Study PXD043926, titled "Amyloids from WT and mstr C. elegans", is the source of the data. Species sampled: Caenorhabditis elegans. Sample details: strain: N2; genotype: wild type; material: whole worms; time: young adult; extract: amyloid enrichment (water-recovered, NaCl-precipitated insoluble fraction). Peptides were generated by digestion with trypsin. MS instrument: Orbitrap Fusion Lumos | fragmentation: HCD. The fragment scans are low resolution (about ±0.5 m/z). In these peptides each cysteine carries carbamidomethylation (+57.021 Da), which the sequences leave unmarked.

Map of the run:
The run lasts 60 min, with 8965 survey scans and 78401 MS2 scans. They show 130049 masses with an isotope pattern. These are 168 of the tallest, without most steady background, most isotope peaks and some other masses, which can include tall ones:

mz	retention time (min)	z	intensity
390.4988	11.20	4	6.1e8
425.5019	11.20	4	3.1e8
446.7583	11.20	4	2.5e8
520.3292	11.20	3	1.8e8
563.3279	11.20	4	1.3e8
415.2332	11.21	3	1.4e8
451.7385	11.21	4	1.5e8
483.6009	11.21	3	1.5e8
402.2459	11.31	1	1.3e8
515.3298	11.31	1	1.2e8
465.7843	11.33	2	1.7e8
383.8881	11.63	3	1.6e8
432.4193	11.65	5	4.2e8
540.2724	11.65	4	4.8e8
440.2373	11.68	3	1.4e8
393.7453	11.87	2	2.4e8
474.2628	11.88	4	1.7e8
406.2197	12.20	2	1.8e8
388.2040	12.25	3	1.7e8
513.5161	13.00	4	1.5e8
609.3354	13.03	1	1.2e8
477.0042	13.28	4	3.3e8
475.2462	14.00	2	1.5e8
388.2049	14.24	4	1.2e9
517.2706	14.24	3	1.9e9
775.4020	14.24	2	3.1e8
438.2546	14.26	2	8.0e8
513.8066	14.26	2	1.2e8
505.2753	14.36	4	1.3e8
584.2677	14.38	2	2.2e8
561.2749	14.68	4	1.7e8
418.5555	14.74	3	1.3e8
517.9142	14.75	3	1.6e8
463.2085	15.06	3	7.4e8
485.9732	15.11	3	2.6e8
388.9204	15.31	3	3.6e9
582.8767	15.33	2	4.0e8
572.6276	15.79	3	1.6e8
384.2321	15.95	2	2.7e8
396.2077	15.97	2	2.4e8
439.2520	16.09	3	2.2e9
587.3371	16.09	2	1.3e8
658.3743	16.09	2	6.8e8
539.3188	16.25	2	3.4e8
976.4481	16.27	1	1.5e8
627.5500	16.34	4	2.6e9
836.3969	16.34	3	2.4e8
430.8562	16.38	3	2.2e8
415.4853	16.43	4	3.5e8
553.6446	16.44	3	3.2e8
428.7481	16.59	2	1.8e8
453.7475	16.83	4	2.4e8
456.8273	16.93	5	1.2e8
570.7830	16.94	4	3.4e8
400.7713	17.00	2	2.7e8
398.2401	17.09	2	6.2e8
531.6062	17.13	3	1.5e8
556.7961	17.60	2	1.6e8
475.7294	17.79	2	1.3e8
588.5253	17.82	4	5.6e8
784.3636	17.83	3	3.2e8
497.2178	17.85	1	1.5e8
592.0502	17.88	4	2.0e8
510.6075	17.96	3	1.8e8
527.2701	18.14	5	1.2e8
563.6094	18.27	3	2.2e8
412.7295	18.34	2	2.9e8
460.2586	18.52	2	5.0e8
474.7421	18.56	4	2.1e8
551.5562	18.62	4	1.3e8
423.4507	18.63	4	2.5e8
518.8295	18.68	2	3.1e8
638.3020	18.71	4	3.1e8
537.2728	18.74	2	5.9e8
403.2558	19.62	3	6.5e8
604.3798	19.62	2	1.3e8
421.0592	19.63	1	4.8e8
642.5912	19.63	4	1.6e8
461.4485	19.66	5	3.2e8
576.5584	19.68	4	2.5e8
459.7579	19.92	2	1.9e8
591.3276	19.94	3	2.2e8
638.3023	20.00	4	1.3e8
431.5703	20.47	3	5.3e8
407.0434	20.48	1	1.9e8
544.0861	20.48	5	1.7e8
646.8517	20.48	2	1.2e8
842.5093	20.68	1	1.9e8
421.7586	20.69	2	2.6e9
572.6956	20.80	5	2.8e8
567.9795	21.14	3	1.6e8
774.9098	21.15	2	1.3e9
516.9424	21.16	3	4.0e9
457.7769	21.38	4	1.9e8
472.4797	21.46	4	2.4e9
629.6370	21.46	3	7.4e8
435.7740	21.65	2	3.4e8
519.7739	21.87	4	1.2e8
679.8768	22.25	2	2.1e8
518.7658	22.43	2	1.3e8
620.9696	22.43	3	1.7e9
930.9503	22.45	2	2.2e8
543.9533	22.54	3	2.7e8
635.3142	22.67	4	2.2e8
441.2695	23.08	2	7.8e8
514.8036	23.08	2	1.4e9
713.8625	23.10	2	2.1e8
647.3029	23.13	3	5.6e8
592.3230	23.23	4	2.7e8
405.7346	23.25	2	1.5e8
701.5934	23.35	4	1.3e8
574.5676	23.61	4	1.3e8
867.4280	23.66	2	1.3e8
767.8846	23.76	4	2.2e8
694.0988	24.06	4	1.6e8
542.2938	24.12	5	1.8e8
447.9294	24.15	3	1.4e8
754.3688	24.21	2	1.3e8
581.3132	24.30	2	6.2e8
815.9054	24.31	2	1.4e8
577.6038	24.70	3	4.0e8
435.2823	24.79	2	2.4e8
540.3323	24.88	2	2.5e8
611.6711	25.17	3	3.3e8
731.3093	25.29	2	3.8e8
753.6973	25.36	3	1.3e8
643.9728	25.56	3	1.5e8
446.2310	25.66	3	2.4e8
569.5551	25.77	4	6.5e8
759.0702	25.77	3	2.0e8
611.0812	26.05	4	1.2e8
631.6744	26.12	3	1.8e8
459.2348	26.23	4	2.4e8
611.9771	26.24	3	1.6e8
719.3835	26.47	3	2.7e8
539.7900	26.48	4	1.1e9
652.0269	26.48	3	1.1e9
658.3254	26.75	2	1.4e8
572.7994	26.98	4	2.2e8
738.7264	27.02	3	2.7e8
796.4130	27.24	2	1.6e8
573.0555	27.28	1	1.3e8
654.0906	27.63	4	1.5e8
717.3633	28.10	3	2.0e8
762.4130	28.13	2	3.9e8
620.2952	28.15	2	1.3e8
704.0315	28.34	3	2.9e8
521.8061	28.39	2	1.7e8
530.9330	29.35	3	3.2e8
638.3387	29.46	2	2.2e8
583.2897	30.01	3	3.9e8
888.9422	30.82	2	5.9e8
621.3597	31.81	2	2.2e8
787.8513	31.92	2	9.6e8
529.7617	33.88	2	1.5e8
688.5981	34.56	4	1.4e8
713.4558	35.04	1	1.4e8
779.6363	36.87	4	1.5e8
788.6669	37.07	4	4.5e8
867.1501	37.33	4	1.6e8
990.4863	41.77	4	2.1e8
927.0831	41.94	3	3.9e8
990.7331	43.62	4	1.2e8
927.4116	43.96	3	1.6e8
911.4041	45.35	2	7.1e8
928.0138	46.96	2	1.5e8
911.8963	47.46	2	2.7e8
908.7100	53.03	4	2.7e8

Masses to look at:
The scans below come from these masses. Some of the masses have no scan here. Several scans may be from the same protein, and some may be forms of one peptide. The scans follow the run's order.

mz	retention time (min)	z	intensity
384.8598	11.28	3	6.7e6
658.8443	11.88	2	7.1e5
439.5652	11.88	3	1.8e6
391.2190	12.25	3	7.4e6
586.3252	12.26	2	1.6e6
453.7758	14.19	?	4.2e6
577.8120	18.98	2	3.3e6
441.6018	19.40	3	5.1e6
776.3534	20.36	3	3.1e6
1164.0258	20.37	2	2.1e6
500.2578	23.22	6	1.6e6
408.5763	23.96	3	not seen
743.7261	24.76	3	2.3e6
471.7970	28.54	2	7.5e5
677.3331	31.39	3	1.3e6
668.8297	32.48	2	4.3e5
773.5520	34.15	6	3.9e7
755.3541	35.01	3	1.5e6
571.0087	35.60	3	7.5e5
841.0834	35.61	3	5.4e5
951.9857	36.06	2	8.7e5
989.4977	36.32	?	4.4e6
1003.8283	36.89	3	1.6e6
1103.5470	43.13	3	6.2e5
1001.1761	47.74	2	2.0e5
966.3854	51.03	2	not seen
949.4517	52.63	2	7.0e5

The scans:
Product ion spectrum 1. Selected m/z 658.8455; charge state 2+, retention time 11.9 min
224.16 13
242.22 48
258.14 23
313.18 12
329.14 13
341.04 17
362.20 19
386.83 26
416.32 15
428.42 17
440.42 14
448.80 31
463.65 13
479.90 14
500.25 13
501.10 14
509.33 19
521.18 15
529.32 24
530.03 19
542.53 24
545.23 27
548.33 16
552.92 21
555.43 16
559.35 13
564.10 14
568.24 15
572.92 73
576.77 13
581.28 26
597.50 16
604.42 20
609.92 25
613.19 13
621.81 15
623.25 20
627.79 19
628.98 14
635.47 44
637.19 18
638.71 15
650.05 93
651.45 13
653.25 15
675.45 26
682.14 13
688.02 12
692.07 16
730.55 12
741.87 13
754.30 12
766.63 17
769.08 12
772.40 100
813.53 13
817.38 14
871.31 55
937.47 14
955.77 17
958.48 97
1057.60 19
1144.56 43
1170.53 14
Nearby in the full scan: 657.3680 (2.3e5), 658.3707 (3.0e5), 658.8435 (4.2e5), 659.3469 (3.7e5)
Peak identities:
362.20: y_3
548.33: y_5
635.47: y_6
772.40: y_7
386.83: y_7²⁺
871.31: y_8
958.48: y_9
479.90: y_9²⁺
1057.60: y_10
529.32: y_10²⁺
1144.56: y_11
572.92: y_11²⁺
545.23: b_6
1170.53: b_12
258.14: y_2-NH3
242.22: b_3-H2O
937.47: b_10-H2O
650.05: p-H2O²⁺
Assignment: ATSVSVHSSVSQK
Est. probability: 99%
Source protein: ZM domain-containing protein (hpo-34, K8FDY0)

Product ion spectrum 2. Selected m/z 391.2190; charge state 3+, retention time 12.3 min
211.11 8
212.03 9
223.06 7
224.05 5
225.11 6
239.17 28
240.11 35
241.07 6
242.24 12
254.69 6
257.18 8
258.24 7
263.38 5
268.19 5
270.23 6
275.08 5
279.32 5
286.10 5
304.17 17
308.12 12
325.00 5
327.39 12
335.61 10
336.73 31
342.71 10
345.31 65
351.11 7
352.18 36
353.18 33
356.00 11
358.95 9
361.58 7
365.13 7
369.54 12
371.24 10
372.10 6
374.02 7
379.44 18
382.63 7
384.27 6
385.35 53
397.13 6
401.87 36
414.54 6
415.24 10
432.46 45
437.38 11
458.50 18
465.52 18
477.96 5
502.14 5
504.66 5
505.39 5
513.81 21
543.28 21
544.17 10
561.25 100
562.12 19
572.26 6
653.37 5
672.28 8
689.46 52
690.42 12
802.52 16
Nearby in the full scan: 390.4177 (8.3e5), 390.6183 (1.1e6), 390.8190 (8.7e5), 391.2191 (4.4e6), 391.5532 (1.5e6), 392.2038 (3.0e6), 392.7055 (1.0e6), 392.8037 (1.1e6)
Peak identities:
304.17: y_2
432.46: y_3
561.25: y_4
689.46: y_5
345.31: y_5²⁺
802.52: y_6
401.87: y_6²⁺
458.50: y_7²⁺
257.18: b_2
242.24: b_4²⁺
415.24: y_3-NH3
239.17: b_2-H2O
240.11: b_2-NH3
352.18: b_3-H2O
385.35: p-H2O³⁺
562.12: y_4 13C
690.42: y_5 13C
Assignment: QQLLKEQER
Est. probability: 99%
Source protein: Troponin I 2 (unc-27, Q9GYF1)

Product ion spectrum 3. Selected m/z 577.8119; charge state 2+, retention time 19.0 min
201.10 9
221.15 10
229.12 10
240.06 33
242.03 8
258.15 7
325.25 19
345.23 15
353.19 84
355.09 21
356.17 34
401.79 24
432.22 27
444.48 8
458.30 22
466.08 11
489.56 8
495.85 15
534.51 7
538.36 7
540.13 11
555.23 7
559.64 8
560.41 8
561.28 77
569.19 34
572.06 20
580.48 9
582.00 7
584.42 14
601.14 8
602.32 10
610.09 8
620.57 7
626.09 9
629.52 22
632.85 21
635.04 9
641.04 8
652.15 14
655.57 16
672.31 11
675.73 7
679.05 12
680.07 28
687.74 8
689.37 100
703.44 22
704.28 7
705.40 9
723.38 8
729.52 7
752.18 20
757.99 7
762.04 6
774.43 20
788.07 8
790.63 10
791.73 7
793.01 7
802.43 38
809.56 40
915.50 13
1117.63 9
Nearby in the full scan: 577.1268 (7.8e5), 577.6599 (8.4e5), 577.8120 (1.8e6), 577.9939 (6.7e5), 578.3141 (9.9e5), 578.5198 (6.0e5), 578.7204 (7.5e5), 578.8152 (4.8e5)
Against scan 2, this peptide measures about 17.03 Da lighter. Recurring here: scan 2's y_3, y_4, y_5, y_5²⁺, y_6, y_6²⁺ and y_7²⁺. Shifted by that mass: scan 2's b_2 to 240.06.
Peak identities:
432.22: y_3
561.28: y_4
689.37: y_5
345.23: y_5²⁺
802.43: y_6
401.79: y_6²⁺
915.50: y_7
458.30: y_7²⁺
240.06: b_2
353.19: b_3
723.38: b_6
672.31: y_5-NH3
705.40: b_6-H2O
325.25: a_3
569.19: p-H2O²⁺
Assignment: [Gln->pyro-Glu]-QQLLKEQER
Est. probability: 99%
Source protein: Troponin I 2 (unc-27, Q9GYF1)

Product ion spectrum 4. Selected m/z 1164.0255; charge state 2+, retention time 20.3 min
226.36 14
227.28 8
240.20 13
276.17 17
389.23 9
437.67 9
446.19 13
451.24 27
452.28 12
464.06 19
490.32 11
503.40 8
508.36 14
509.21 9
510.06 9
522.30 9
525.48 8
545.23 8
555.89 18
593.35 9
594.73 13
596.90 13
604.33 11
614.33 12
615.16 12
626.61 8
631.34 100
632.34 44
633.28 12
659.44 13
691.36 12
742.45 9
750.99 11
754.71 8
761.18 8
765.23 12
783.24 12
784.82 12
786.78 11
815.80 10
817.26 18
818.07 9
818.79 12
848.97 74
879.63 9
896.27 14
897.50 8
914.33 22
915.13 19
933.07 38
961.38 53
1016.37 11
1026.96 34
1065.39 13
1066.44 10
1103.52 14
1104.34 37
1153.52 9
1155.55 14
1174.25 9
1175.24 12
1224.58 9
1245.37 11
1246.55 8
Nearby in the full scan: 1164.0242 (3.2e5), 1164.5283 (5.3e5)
Peak identities:
631.34: y_5
817.26: y_7
1016.37: y_9
1103.52: y_10
961.38: y_21²⁺
1026.96: y_22²⁺
464.06: b_5
914.33: b_11
1153.52: b_14
1224.58: b_15
389.23: b_4-H2O
446.19: b_5-H2O
604.33: a_7
276.17: b_3 or y_2
614.33: b_7-H2O or y_5-NH3
818.07: y_7 13C
Assignment: SSTMGPAPGGAPAAASAQGEPEEKE
Est. probability: 99%
Source protein: Uncharacterized protein (C32E8.4, P91126)

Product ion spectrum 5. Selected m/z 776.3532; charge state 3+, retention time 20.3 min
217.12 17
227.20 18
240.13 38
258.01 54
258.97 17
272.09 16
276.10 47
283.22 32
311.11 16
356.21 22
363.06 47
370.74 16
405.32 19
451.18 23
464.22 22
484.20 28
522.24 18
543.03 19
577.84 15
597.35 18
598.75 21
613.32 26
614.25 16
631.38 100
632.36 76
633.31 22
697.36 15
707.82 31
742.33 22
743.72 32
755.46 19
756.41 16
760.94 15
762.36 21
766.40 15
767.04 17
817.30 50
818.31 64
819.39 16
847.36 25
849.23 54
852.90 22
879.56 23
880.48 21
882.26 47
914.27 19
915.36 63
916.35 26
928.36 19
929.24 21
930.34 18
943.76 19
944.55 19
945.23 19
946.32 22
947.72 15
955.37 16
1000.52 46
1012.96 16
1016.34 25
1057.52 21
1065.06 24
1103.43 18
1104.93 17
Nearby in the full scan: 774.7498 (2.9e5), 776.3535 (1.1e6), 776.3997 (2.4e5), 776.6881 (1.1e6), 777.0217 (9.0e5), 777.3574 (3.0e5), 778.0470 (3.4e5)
Same neutral mass as scan 4, at another charge and at about the same time. The peaks in common include that scan's b_5, b_11, y_5, y_7, y_9 and y_10.
Peak identities:
405.32: y_3
631.38: y_5
817.30: y_7
945.23: y_8
1016.34: y_9
1103.43: y_10
707.82: y_14²⁺
464.22: b_5
914.27: b_11
849.23: b_20²⁺
742.33: y_6-H2O
928.36: y_8-NH3
276.10: y_2 or b_3
Assignment: SSTMGPAPGGAPAAASAQGEPEEKE
Est. probability: 90%
Source protein: Uncharacterized protein (C32E8.4, P91126)

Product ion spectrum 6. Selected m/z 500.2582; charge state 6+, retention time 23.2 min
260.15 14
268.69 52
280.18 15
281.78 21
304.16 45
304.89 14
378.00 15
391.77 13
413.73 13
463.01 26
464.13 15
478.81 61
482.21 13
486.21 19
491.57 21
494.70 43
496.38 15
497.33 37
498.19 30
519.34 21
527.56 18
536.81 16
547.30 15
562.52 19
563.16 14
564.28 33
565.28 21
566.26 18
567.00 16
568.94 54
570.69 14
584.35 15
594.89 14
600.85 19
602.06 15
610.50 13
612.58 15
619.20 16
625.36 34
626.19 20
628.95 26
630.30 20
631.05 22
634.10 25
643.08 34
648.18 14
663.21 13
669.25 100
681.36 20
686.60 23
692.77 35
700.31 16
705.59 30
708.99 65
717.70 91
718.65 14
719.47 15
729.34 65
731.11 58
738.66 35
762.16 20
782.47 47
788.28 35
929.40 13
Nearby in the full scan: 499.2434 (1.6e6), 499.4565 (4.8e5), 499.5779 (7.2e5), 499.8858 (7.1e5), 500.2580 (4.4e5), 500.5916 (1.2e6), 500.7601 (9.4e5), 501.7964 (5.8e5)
Peak identities: no ion series assigned
Assignment: not identified

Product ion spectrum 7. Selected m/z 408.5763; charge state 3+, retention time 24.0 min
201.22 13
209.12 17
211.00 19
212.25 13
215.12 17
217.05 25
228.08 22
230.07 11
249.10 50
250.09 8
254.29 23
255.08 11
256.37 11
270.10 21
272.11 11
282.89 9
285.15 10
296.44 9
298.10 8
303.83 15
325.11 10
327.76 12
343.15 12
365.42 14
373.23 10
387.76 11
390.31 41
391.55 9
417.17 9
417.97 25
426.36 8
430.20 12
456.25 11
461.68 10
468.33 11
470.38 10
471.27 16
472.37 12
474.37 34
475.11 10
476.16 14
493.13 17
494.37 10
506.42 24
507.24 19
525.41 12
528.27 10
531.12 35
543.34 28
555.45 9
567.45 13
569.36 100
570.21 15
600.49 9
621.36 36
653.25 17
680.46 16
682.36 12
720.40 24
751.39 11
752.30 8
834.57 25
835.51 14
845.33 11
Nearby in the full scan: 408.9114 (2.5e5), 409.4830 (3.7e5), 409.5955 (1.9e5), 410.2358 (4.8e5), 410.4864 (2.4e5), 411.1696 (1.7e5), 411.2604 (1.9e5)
Peak identities:
493.13: y_4
621.36: y_5
720.40: y_6
834.57: y_7
417.97: y_7²⁺
474.37: y_8²⁺
531.12: y_9²⁺
390.31: b_3
430.20: b_7²⁺
249.10: a_2
835.51: y_7 13C
Assignment: YLINVKQFAK
Est. probability: 99%
Source protein: 26S proteasome regulatory subunit 7 (rpt-1, Q18787)

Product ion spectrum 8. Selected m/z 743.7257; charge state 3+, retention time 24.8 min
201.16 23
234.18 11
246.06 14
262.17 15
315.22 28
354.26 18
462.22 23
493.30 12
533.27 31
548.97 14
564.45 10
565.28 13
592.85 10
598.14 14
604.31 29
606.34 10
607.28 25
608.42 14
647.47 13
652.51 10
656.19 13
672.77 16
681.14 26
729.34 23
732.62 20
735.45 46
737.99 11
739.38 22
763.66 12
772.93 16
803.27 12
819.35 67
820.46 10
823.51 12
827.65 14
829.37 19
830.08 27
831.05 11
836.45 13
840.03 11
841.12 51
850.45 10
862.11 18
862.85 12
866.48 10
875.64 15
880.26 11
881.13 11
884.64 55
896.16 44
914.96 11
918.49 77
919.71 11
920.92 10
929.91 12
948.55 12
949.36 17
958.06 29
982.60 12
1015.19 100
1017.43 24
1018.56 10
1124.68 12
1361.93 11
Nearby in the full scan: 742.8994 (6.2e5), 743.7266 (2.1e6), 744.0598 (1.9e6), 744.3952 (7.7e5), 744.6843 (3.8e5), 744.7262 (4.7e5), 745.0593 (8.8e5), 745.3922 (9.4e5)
Peak identities:
246.06: y_2
533.27: y_5
604.31: y_6
819.35: y_8
918.49: y_9
1017.43: y_10
735.45: y_14²⁺
841.12: y_16²⁺
958.06: y_18²⁺
1015.19: y_19²⁺
201.16: b_2
315.22: b_3
607.28: b_11²⁺
647.47: b_12-H2O²⁺
840.03: b_16-H2O²⁺
462.22: y_4 or b_4
875.64: b_17-H2O²⁺ or y_17-H2O²⁺
884.64: y_17²⁺ or b_17²⁺
737.99: p-H2O³⁺
820.46: y_8 13C
1018.56: y_10 13C
Assignment: SINFSPNPQKVVVSQAASEAR
Est. probability: 99%
Source protein: Nicotinic receptor-associated protein 4 (nra-4, H2KYE0)

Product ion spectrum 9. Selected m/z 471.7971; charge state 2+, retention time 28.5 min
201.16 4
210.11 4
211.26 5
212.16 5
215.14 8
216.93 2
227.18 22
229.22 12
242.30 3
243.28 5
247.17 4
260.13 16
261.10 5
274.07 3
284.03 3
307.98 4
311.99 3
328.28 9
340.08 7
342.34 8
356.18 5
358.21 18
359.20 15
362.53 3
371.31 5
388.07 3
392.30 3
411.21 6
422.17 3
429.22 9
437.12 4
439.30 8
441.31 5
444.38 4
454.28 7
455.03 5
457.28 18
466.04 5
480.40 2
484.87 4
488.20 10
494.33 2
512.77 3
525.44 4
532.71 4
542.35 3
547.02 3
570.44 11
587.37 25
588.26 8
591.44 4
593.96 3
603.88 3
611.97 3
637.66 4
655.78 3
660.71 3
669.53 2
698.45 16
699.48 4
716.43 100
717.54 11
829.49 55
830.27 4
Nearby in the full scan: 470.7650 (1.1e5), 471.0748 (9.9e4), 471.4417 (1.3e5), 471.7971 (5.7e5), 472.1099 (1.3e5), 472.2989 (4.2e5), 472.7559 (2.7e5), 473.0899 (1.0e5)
Peak identities:
260.13: y_2
359.20: y_3
488.20: y_4
587.37: y_5
716.43: y_6
829.49: y_7
227.18: b_2
356.18: b_3
570.44: y_5-NH3
698.45: y_6-H2O
328.28: a_3
588.26: y_5 13C
699.48: y_6-H2O 13C
717.54: y_6 13C
Assignment: LLEVEVLK
Est. probability: 99%
Source protein: Nicotinic receptor-associated protein 4 (nra-4, H2KYE0)

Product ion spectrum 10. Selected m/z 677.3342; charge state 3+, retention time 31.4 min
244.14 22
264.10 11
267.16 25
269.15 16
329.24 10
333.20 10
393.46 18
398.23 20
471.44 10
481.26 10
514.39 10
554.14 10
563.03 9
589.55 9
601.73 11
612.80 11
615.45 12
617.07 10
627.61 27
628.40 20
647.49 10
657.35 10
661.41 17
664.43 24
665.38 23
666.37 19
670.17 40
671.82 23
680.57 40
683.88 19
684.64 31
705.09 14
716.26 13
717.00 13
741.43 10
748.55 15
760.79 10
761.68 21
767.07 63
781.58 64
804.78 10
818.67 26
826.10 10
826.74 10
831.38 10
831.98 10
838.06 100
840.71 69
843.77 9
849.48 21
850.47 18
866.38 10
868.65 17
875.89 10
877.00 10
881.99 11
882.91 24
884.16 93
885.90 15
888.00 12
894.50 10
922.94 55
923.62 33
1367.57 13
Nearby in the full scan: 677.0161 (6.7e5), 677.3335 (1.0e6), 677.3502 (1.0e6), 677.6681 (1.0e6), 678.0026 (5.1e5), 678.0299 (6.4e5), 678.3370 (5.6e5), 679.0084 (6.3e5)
Peak identities:
267.16: y_2
664.43: y_6
888.00: y_15²⁺
514.39: b_4
661.41: b_5
748.55: b_6
849.48: b_7
563.03: b_9²⁺
627.61: b_10²⁺
683.88: b_11²⁺
882.91: b_15²⁺
831.38: b_7-H2O
Assignment: RVEEFSTKFEIPGNETF
Est. probability: 90%
Source protein: Serine hydroxymethyltransferase (mel-32, P50432)

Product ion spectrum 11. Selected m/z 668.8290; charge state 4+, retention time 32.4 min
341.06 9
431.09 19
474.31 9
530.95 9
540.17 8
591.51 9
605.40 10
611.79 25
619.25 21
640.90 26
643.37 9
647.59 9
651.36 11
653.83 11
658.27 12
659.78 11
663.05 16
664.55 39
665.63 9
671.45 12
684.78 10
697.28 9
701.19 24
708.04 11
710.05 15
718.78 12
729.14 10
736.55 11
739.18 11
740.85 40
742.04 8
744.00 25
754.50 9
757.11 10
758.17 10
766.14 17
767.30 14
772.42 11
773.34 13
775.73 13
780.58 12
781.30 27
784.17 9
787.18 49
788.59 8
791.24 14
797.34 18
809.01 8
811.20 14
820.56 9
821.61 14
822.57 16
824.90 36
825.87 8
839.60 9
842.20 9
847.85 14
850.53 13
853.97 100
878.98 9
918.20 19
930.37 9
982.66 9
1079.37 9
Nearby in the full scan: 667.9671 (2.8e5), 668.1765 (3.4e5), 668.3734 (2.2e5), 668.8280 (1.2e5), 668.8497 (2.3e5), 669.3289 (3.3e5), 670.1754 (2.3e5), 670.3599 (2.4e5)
Peak identities:
651.36: y_5
740.85: y_11²⁺
797.34: y_12²⁺
918.20: y_14²⁺
982.66: y_15²⁺
787.18: y_18³⁺
824.90: y_19³⁺
853.97: y_13²⁺ or y_20³⁺
664.55: p-H2O⁴⁺
Assignment: [Acetyl]-ASLEEHEKLIEEWRNDYIAER
Est. probability: 98%
Source protein: 26S proteasome non-ATPase regulatory subunit 5 (CELE_F35G12.12, Q20058)

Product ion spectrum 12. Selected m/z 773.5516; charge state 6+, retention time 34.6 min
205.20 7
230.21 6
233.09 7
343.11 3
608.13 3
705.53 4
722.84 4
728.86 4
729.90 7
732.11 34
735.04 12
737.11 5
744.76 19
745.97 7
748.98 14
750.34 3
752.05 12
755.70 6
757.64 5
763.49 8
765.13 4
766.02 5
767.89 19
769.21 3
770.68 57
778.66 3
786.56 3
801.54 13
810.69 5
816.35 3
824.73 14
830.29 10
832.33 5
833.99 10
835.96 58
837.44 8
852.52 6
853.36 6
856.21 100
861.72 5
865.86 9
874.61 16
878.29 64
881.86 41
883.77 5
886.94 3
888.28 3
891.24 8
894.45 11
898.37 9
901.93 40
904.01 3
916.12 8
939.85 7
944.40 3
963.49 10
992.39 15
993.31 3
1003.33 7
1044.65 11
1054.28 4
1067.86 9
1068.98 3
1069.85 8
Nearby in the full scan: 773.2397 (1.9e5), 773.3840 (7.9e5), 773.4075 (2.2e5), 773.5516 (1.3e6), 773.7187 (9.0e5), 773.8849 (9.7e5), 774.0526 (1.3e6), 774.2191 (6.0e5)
Peak identities: no ion series assigned
Assignment: no peptide assigned

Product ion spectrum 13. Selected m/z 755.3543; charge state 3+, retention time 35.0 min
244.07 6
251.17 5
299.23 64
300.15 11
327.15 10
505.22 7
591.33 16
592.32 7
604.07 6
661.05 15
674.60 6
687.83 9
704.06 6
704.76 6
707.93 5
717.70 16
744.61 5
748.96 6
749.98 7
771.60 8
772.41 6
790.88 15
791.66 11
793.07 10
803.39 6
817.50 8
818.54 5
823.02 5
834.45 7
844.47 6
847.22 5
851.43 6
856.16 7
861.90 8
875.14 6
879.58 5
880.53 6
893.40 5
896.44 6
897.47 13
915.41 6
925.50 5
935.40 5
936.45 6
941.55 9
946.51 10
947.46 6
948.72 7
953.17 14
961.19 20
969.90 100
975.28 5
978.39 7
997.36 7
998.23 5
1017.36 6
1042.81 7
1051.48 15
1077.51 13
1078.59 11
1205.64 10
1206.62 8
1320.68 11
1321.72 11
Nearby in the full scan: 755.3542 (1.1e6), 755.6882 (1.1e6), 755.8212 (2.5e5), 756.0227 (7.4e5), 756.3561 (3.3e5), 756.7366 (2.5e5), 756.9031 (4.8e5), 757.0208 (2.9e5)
Peak identities:
591.33: y_4
817.50: y_6
946.51: y_7
1077.51: y_8
1205.64: y_9
1320.68: y_10
661.05: y_10²⁺
717.70: y_11²⁺
790.88: y_12²⁺
969.90: y_16²⁺
1051.48: y_17²⁺
327.15: b_2
299.23: a_2
803.39: a_7
592.32: y_4 13C
818.54: y_6 13C
947.46: y_7 13C
1078.59: y_8 13C
1206.62: y_9 13C
Assignment: YYGGNEFIDQMELLCQKR
Est. probability: 99%
Source protein: Serine hydroxymethyltransferase (mel-32, P50432)

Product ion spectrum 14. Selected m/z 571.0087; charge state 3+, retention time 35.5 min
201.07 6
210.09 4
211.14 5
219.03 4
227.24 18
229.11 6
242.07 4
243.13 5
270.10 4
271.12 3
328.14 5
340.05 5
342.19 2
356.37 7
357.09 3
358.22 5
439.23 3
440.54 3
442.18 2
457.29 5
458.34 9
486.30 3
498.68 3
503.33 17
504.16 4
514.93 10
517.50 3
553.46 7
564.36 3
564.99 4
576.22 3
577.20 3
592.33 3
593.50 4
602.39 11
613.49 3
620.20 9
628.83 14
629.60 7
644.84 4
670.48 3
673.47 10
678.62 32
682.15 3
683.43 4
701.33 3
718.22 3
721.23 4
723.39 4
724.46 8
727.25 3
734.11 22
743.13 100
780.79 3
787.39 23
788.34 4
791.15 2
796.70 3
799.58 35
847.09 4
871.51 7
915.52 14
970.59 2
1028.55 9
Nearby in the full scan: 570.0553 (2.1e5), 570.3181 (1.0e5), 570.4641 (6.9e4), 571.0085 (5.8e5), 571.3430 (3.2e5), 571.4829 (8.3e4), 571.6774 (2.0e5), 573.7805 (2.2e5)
Relative to scan 9, the neutral mass is about 768.42 Da heavier. Recurring here: scan 9's b_2 and b_3. Moved by the same mass: that scan's y_2 to 1028.55 (y_9 here).
Peak identities:
503.33: y_4
602.39: y_5
673.47: y_6
787.39: y_7
915.52: y_8
458.34: y_8²⁺
1028.55: y_9
514.93: y_9²⁺
564.36: y_10²⁺
628.83: y_11²⁺
678.62: y_12²⁺
743.13: y_13²⁺
799.58: y_14²⁺
227.24: b_2
356.37: b_3
683.43: b_6
486.30: y_4-NH3
734.11: y_13-H2O²⁺
620.20: y_11-H2O²⁺ or y_11-NH3²⁺
504.16: y_4 13C
788.34: y_7 13C
Assignment: LLEVEVLKNAVTNLR
Est. probability: 99%
Source protein: Nicotinic receptor-associated protein 4 (nra-4, H2KYE0)

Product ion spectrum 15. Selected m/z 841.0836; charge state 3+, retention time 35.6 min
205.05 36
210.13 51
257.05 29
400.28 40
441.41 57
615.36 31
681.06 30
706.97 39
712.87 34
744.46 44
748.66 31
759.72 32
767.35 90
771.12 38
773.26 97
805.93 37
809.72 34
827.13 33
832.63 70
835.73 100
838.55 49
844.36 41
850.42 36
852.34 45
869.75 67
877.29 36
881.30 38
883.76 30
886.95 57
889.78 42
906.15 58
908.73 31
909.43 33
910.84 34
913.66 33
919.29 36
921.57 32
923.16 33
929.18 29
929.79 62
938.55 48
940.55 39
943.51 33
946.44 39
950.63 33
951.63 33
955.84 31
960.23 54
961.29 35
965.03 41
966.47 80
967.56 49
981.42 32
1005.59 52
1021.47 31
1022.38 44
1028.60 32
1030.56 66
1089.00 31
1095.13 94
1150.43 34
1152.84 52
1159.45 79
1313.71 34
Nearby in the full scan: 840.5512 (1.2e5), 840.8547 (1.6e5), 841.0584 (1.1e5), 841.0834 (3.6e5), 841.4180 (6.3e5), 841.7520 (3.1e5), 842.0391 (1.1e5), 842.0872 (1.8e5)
Peak identities:
615.36: y_6
744.46: y_7
881.30: y_8
1313.71: y_12
706.97: y_13²⁺
771.12: y_14²⁺
835.73: y_15²⁺
909.43: y_16²⁺
966.47: y_17²⁺
1030.56: y_18²⁺
1095.13: y_19²⁺
1159.45: y_20²⁺
773.26: y_20³⁺
205.05: b_2
852.34: b_7
981.42: b_8
889.78: b_15²⁺
1152.84: b_20²⁺
Assignment: GFQEQDFEKVGDFIHEGVQIAK
Est. probability: 99%
Source protein: Serine hydroxymethyltransferase (mel-32, P50432)

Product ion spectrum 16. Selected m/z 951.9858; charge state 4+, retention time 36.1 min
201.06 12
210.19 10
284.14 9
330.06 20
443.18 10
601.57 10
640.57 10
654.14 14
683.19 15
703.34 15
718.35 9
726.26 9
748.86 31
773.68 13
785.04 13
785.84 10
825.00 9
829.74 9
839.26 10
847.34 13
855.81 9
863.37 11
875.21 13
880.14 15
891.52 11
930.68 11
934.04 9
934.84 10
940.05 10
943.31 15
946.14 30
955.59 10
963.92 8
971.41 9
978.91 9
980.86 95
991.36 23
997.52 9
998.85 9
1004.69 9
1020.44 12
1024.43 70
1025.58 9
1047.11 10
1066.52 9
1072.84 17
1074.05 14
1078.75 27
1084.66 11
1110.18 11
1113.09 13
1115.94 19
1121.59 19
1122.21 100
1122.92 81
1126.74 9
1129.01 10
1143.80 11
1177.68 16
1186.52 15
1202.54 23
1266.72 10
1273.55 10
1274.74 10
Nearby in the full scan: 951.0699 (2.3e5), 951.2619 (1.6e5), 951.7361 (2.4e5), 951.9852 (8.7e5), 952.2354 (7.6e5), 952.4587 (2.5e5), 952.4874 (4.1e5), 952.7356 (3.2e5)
Peak identities:
1004.69: y_9
1202.54: y_11
773.68: y_14²⁺
980.86: y_18²⁺
1024.43: y_19²⁺
683.19: y_19³⁺
1122.21: y_21²⁺
748.86: y_21³⁺
1186.52: y_22²⁺
1078.75: y_30³⁺
201.06: b_2
330.06: b_3
443.18: b_4
1126.74: b_11
1273.55: b_12
Assignment: SLEIQPKADGSFCQPVSPGLFTIEPTDKTSSLTPR at M+1
Est. probability: 90%
Source protein: Nicotinic receptor-associated protein 4 (nra-4, H2KYE0)

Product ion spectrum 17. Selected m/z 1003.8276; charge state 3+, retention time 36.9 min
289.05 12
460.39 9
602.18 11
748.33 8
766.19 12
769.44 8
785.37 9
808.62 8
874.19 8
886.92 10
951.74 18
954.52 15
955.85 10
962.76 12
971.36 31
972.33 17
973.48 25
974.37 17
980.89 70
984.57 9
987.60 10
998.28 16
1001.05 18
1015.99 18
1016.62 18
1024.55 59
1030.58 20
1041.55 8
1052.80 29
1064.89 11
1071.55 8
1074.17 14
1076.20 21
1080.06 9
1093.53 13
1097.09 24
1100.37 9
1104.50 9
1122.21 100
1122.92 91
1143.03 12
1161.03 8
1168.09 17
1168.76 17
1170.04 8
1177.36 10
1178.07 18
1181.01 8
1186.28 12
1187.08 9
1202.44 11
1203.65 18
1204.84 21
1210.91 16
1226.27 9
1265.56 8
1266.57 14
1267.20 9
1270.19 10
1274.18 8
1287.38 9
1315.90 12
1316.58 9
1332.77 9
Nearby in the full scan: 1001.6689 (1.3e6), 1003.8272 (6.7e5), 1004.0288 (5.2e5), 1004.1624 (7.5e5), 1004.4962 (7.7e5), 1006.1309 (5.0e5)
Peak identities:
980.89: y_18²⁺
1122.21: y_21²⁺
1186.28: y_22²⁺
1266.57: y_23²⁺
766.19: b_7
1203.65: b_12
1316.58: b_13
987.60: y_9-NH3
748.33: b_7-H2O
Assignment: ADGSFCQPVSPGLFTIEPTDKTSSLTPR at M+1
Est. probability: 90%
Source protein: Nicotinic receptor-associated protein 4 (nra-4, H2KYE0)

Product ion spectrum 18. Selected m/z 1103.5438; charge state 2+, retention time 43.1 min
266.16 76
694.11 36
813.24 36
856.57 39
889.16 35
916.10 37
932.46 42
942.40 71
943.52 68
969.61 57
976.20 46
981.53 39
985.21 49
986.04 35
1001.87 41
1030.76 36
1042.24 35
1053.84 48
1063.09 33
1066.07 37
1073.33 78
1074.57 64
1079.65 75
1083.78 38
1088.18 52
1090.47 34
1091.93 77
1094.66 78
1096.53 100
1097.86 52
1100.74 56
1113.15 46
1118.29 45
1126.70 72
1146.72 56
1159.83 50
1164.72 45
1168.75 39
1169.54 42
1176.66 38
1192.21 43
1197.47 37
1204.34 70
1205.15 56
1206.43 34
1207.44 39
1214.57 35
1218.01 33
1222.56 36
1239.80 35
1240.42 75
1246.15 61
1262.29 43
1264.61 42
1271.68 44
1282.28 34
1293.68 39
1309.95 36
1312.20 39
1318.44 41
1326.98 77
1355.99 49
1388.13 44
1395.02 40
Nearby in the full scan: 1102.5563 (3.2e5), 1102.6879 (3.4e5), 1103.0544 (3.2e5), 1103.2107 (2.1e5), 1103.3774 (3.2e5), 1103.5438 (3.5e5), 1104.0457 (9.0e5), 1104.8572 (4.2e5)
Peak identities: no ion series assigned
Assignment: not identified

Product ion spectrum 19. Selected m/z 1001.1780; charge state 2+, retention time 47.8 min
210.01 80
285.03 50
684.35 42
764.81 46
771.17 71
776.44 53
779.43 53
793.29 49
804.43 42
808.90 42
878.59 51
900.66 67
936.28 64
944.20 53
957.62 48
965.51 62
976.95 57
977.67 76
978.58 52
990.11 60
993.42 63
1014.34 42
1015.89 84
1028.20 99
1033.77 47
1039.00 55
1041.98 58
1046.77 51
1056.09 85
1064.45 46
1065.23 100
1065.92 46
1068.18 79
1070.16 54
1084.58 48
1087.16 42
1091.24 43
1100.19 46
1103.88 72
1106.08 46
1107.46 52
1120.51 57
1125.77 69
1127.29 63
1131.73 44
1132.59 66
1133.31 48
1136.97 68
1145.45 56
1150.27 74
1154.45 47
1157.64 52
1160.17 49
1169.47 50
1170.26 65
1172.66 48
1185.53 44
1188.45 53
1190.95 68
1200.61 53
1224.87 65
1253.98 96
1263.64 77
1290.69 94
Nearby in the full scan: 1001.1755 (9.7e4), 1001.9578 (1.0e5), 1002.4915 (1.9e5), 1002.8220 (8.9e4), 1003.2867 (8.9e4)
Peak identities: no ion series assigned
Assignment: not identified

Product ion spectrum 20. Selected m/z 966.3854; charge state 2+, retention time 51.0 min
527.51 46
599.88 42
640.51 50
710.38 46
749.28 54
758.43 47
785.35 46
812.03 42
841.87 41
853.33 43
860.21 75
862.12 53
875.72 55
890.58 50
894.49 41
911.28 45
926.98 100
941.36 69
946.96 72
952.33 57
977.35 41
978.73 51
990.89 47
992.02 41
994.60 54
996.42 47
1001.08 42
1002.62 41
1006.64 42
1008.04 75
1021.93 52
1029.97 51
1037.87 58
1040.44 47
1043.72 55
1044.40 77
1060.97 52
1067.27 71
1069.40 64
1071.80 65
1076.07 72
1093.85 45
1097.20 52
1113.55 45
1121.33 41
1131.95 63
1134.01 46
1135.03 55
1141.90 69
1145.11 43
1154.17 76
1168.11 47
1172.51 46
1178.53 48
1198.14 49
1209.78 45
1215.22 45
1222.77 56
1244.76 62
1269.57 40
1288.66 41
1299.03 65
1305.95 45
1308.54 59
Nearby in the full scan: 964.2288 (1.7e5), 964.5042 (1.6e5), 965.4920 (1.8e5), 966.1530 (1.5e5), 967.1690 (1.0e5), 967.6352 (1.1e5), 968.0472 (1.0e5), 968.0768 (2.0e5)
Peak identities: no ion series assigned
Assignment: not identified

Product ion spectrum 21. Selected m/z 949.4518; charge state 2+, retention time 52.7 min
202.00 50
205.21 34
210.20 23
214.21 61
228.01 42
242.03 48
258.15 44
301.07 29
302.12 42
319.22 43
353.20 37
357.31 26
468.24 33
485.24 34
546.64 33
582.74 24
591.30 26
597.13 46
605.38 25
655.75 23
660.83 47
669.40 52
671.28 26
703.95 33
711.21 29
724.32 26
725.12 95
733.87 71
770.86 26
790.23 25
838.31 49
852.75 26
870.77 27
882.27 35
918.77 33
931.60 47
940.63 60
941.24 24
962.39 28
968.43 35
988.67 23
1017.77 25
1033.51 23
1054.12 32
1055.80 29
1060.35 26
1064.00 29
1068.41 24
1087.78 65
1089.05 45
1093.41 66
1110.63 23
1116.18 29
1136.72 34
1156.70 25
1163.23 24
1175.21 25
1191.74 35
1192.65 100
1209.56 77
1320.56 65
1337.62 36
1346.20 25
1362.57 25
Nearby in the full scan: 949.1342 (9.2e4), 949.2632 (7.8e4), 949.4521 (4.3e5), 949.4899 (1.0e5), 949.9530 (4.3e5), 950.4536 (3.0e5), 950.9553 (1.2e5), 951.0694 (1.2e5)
Peak identities:
205.21: y_2
319.22: y_3
242.03: b_2
485.24: b_4
1110.63: b_9
1209.56: b_10
605.38: b_10²⁺
1337.62: b_11
669.40: b_11²⁺
733.87: b_12²⁺
301.07: y_3-H2O
671.28: y_6-H2O
353.20: b_3-NH3
468.24: b_4-NH3
962.39: b_8-NH3
214.21: a_2
940.63: p-H2O²⁺
Assignment: QLQDELDHMVQELNSV
Est. probability: 99%
Source protein: Levamisole resistant protein 11 (lev-11, K8FDX2)

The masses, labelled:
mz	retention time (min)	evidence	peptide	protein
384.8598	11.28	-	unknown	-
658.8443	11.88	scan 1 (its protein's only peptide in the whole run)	ATSVSVHSSVSQK	hpo-34 (rests on one peptide)
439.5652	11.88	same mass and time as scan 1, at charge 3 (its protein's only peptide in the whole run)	ATSVSVHSSVSQK	hpo-34 (rests on one peptide)
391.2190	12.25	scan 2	QQLLKEQER	unc-27
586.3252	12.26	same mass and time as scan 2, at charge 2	QQLLKEQER	unc-27
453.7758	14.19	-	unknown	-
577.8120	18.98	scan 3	[Gln->pyro-Glu]-QQLLKEQER	unc-27
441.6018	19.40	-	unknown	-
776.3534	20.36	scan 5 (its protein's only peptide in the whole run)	SSTMGPAPGGAPAAASAQGEPEEKE	C32E8.4 (rests on one peptide)
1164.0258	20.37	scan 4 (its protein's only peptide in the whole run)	SSTMGPAPGGAPAAASAQGEPEEKE	C32E8.4 (rests on one peptide)
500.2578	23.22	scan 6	unknown	-
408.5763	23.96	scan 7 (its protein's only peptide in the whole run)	YLINVKQFAK	rpt-1 (rests on one peptide)
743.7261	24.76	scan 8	SINFSPNPQKVVVSQAASEAR	nra-4
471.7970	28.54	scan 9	LLEVEVLK	nra-4
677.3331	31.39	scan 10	RVEEFSTKFEIPGNETF	mel-32
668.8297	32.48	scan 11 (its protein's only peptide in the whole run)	[Acetyl]-ASLEEHEKLIEEWRNDYIAER	26S proteasome non-ATPase regulatory subunit 5 (Q20058) (rests on one peptide)
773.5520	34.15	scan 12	unknown	-
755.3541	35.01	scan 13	YYGGNEFIDQMELLCQKR	mel-32
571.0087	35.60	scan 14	LLEVEVLKNAVTNLR	nra-4
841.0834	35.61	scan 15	GFQEQDFEKVGDFIHEGVQIAK	mel-32
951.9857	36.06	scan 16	SLEIQPKADGSFCQPVSPGLFTIEPTDKTSSLTPR at M+1	nra-4
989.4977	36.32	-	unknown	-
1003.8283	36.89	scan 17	ADGSFCQPVSPGLFTIEPTDKTSSLTPR at M+1	nra-4
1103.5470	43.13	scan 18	unknown	-
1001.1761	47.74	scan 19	unknown	-
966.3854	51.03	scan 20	unknown	-
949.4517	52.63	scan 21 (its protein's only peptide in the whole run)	QLQDELDHMVQELNSV	lev-11 (rests on one peptide)

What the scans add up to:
- Scans 8, 9, 14, 16 and 17: 5 peptides of Nicotinic receptor-associated protein 4 (nra-4, H2KYE0). These scans cover residues 280-300 and 411-460 of its 1123 residues.
- Scans 10, 13 and 15: 3 peptides of Serine hydroxymethyltransferase (mel-32, P50432). These scans cover residues 108-125, 437-458 and 491-507 of its 507 residues.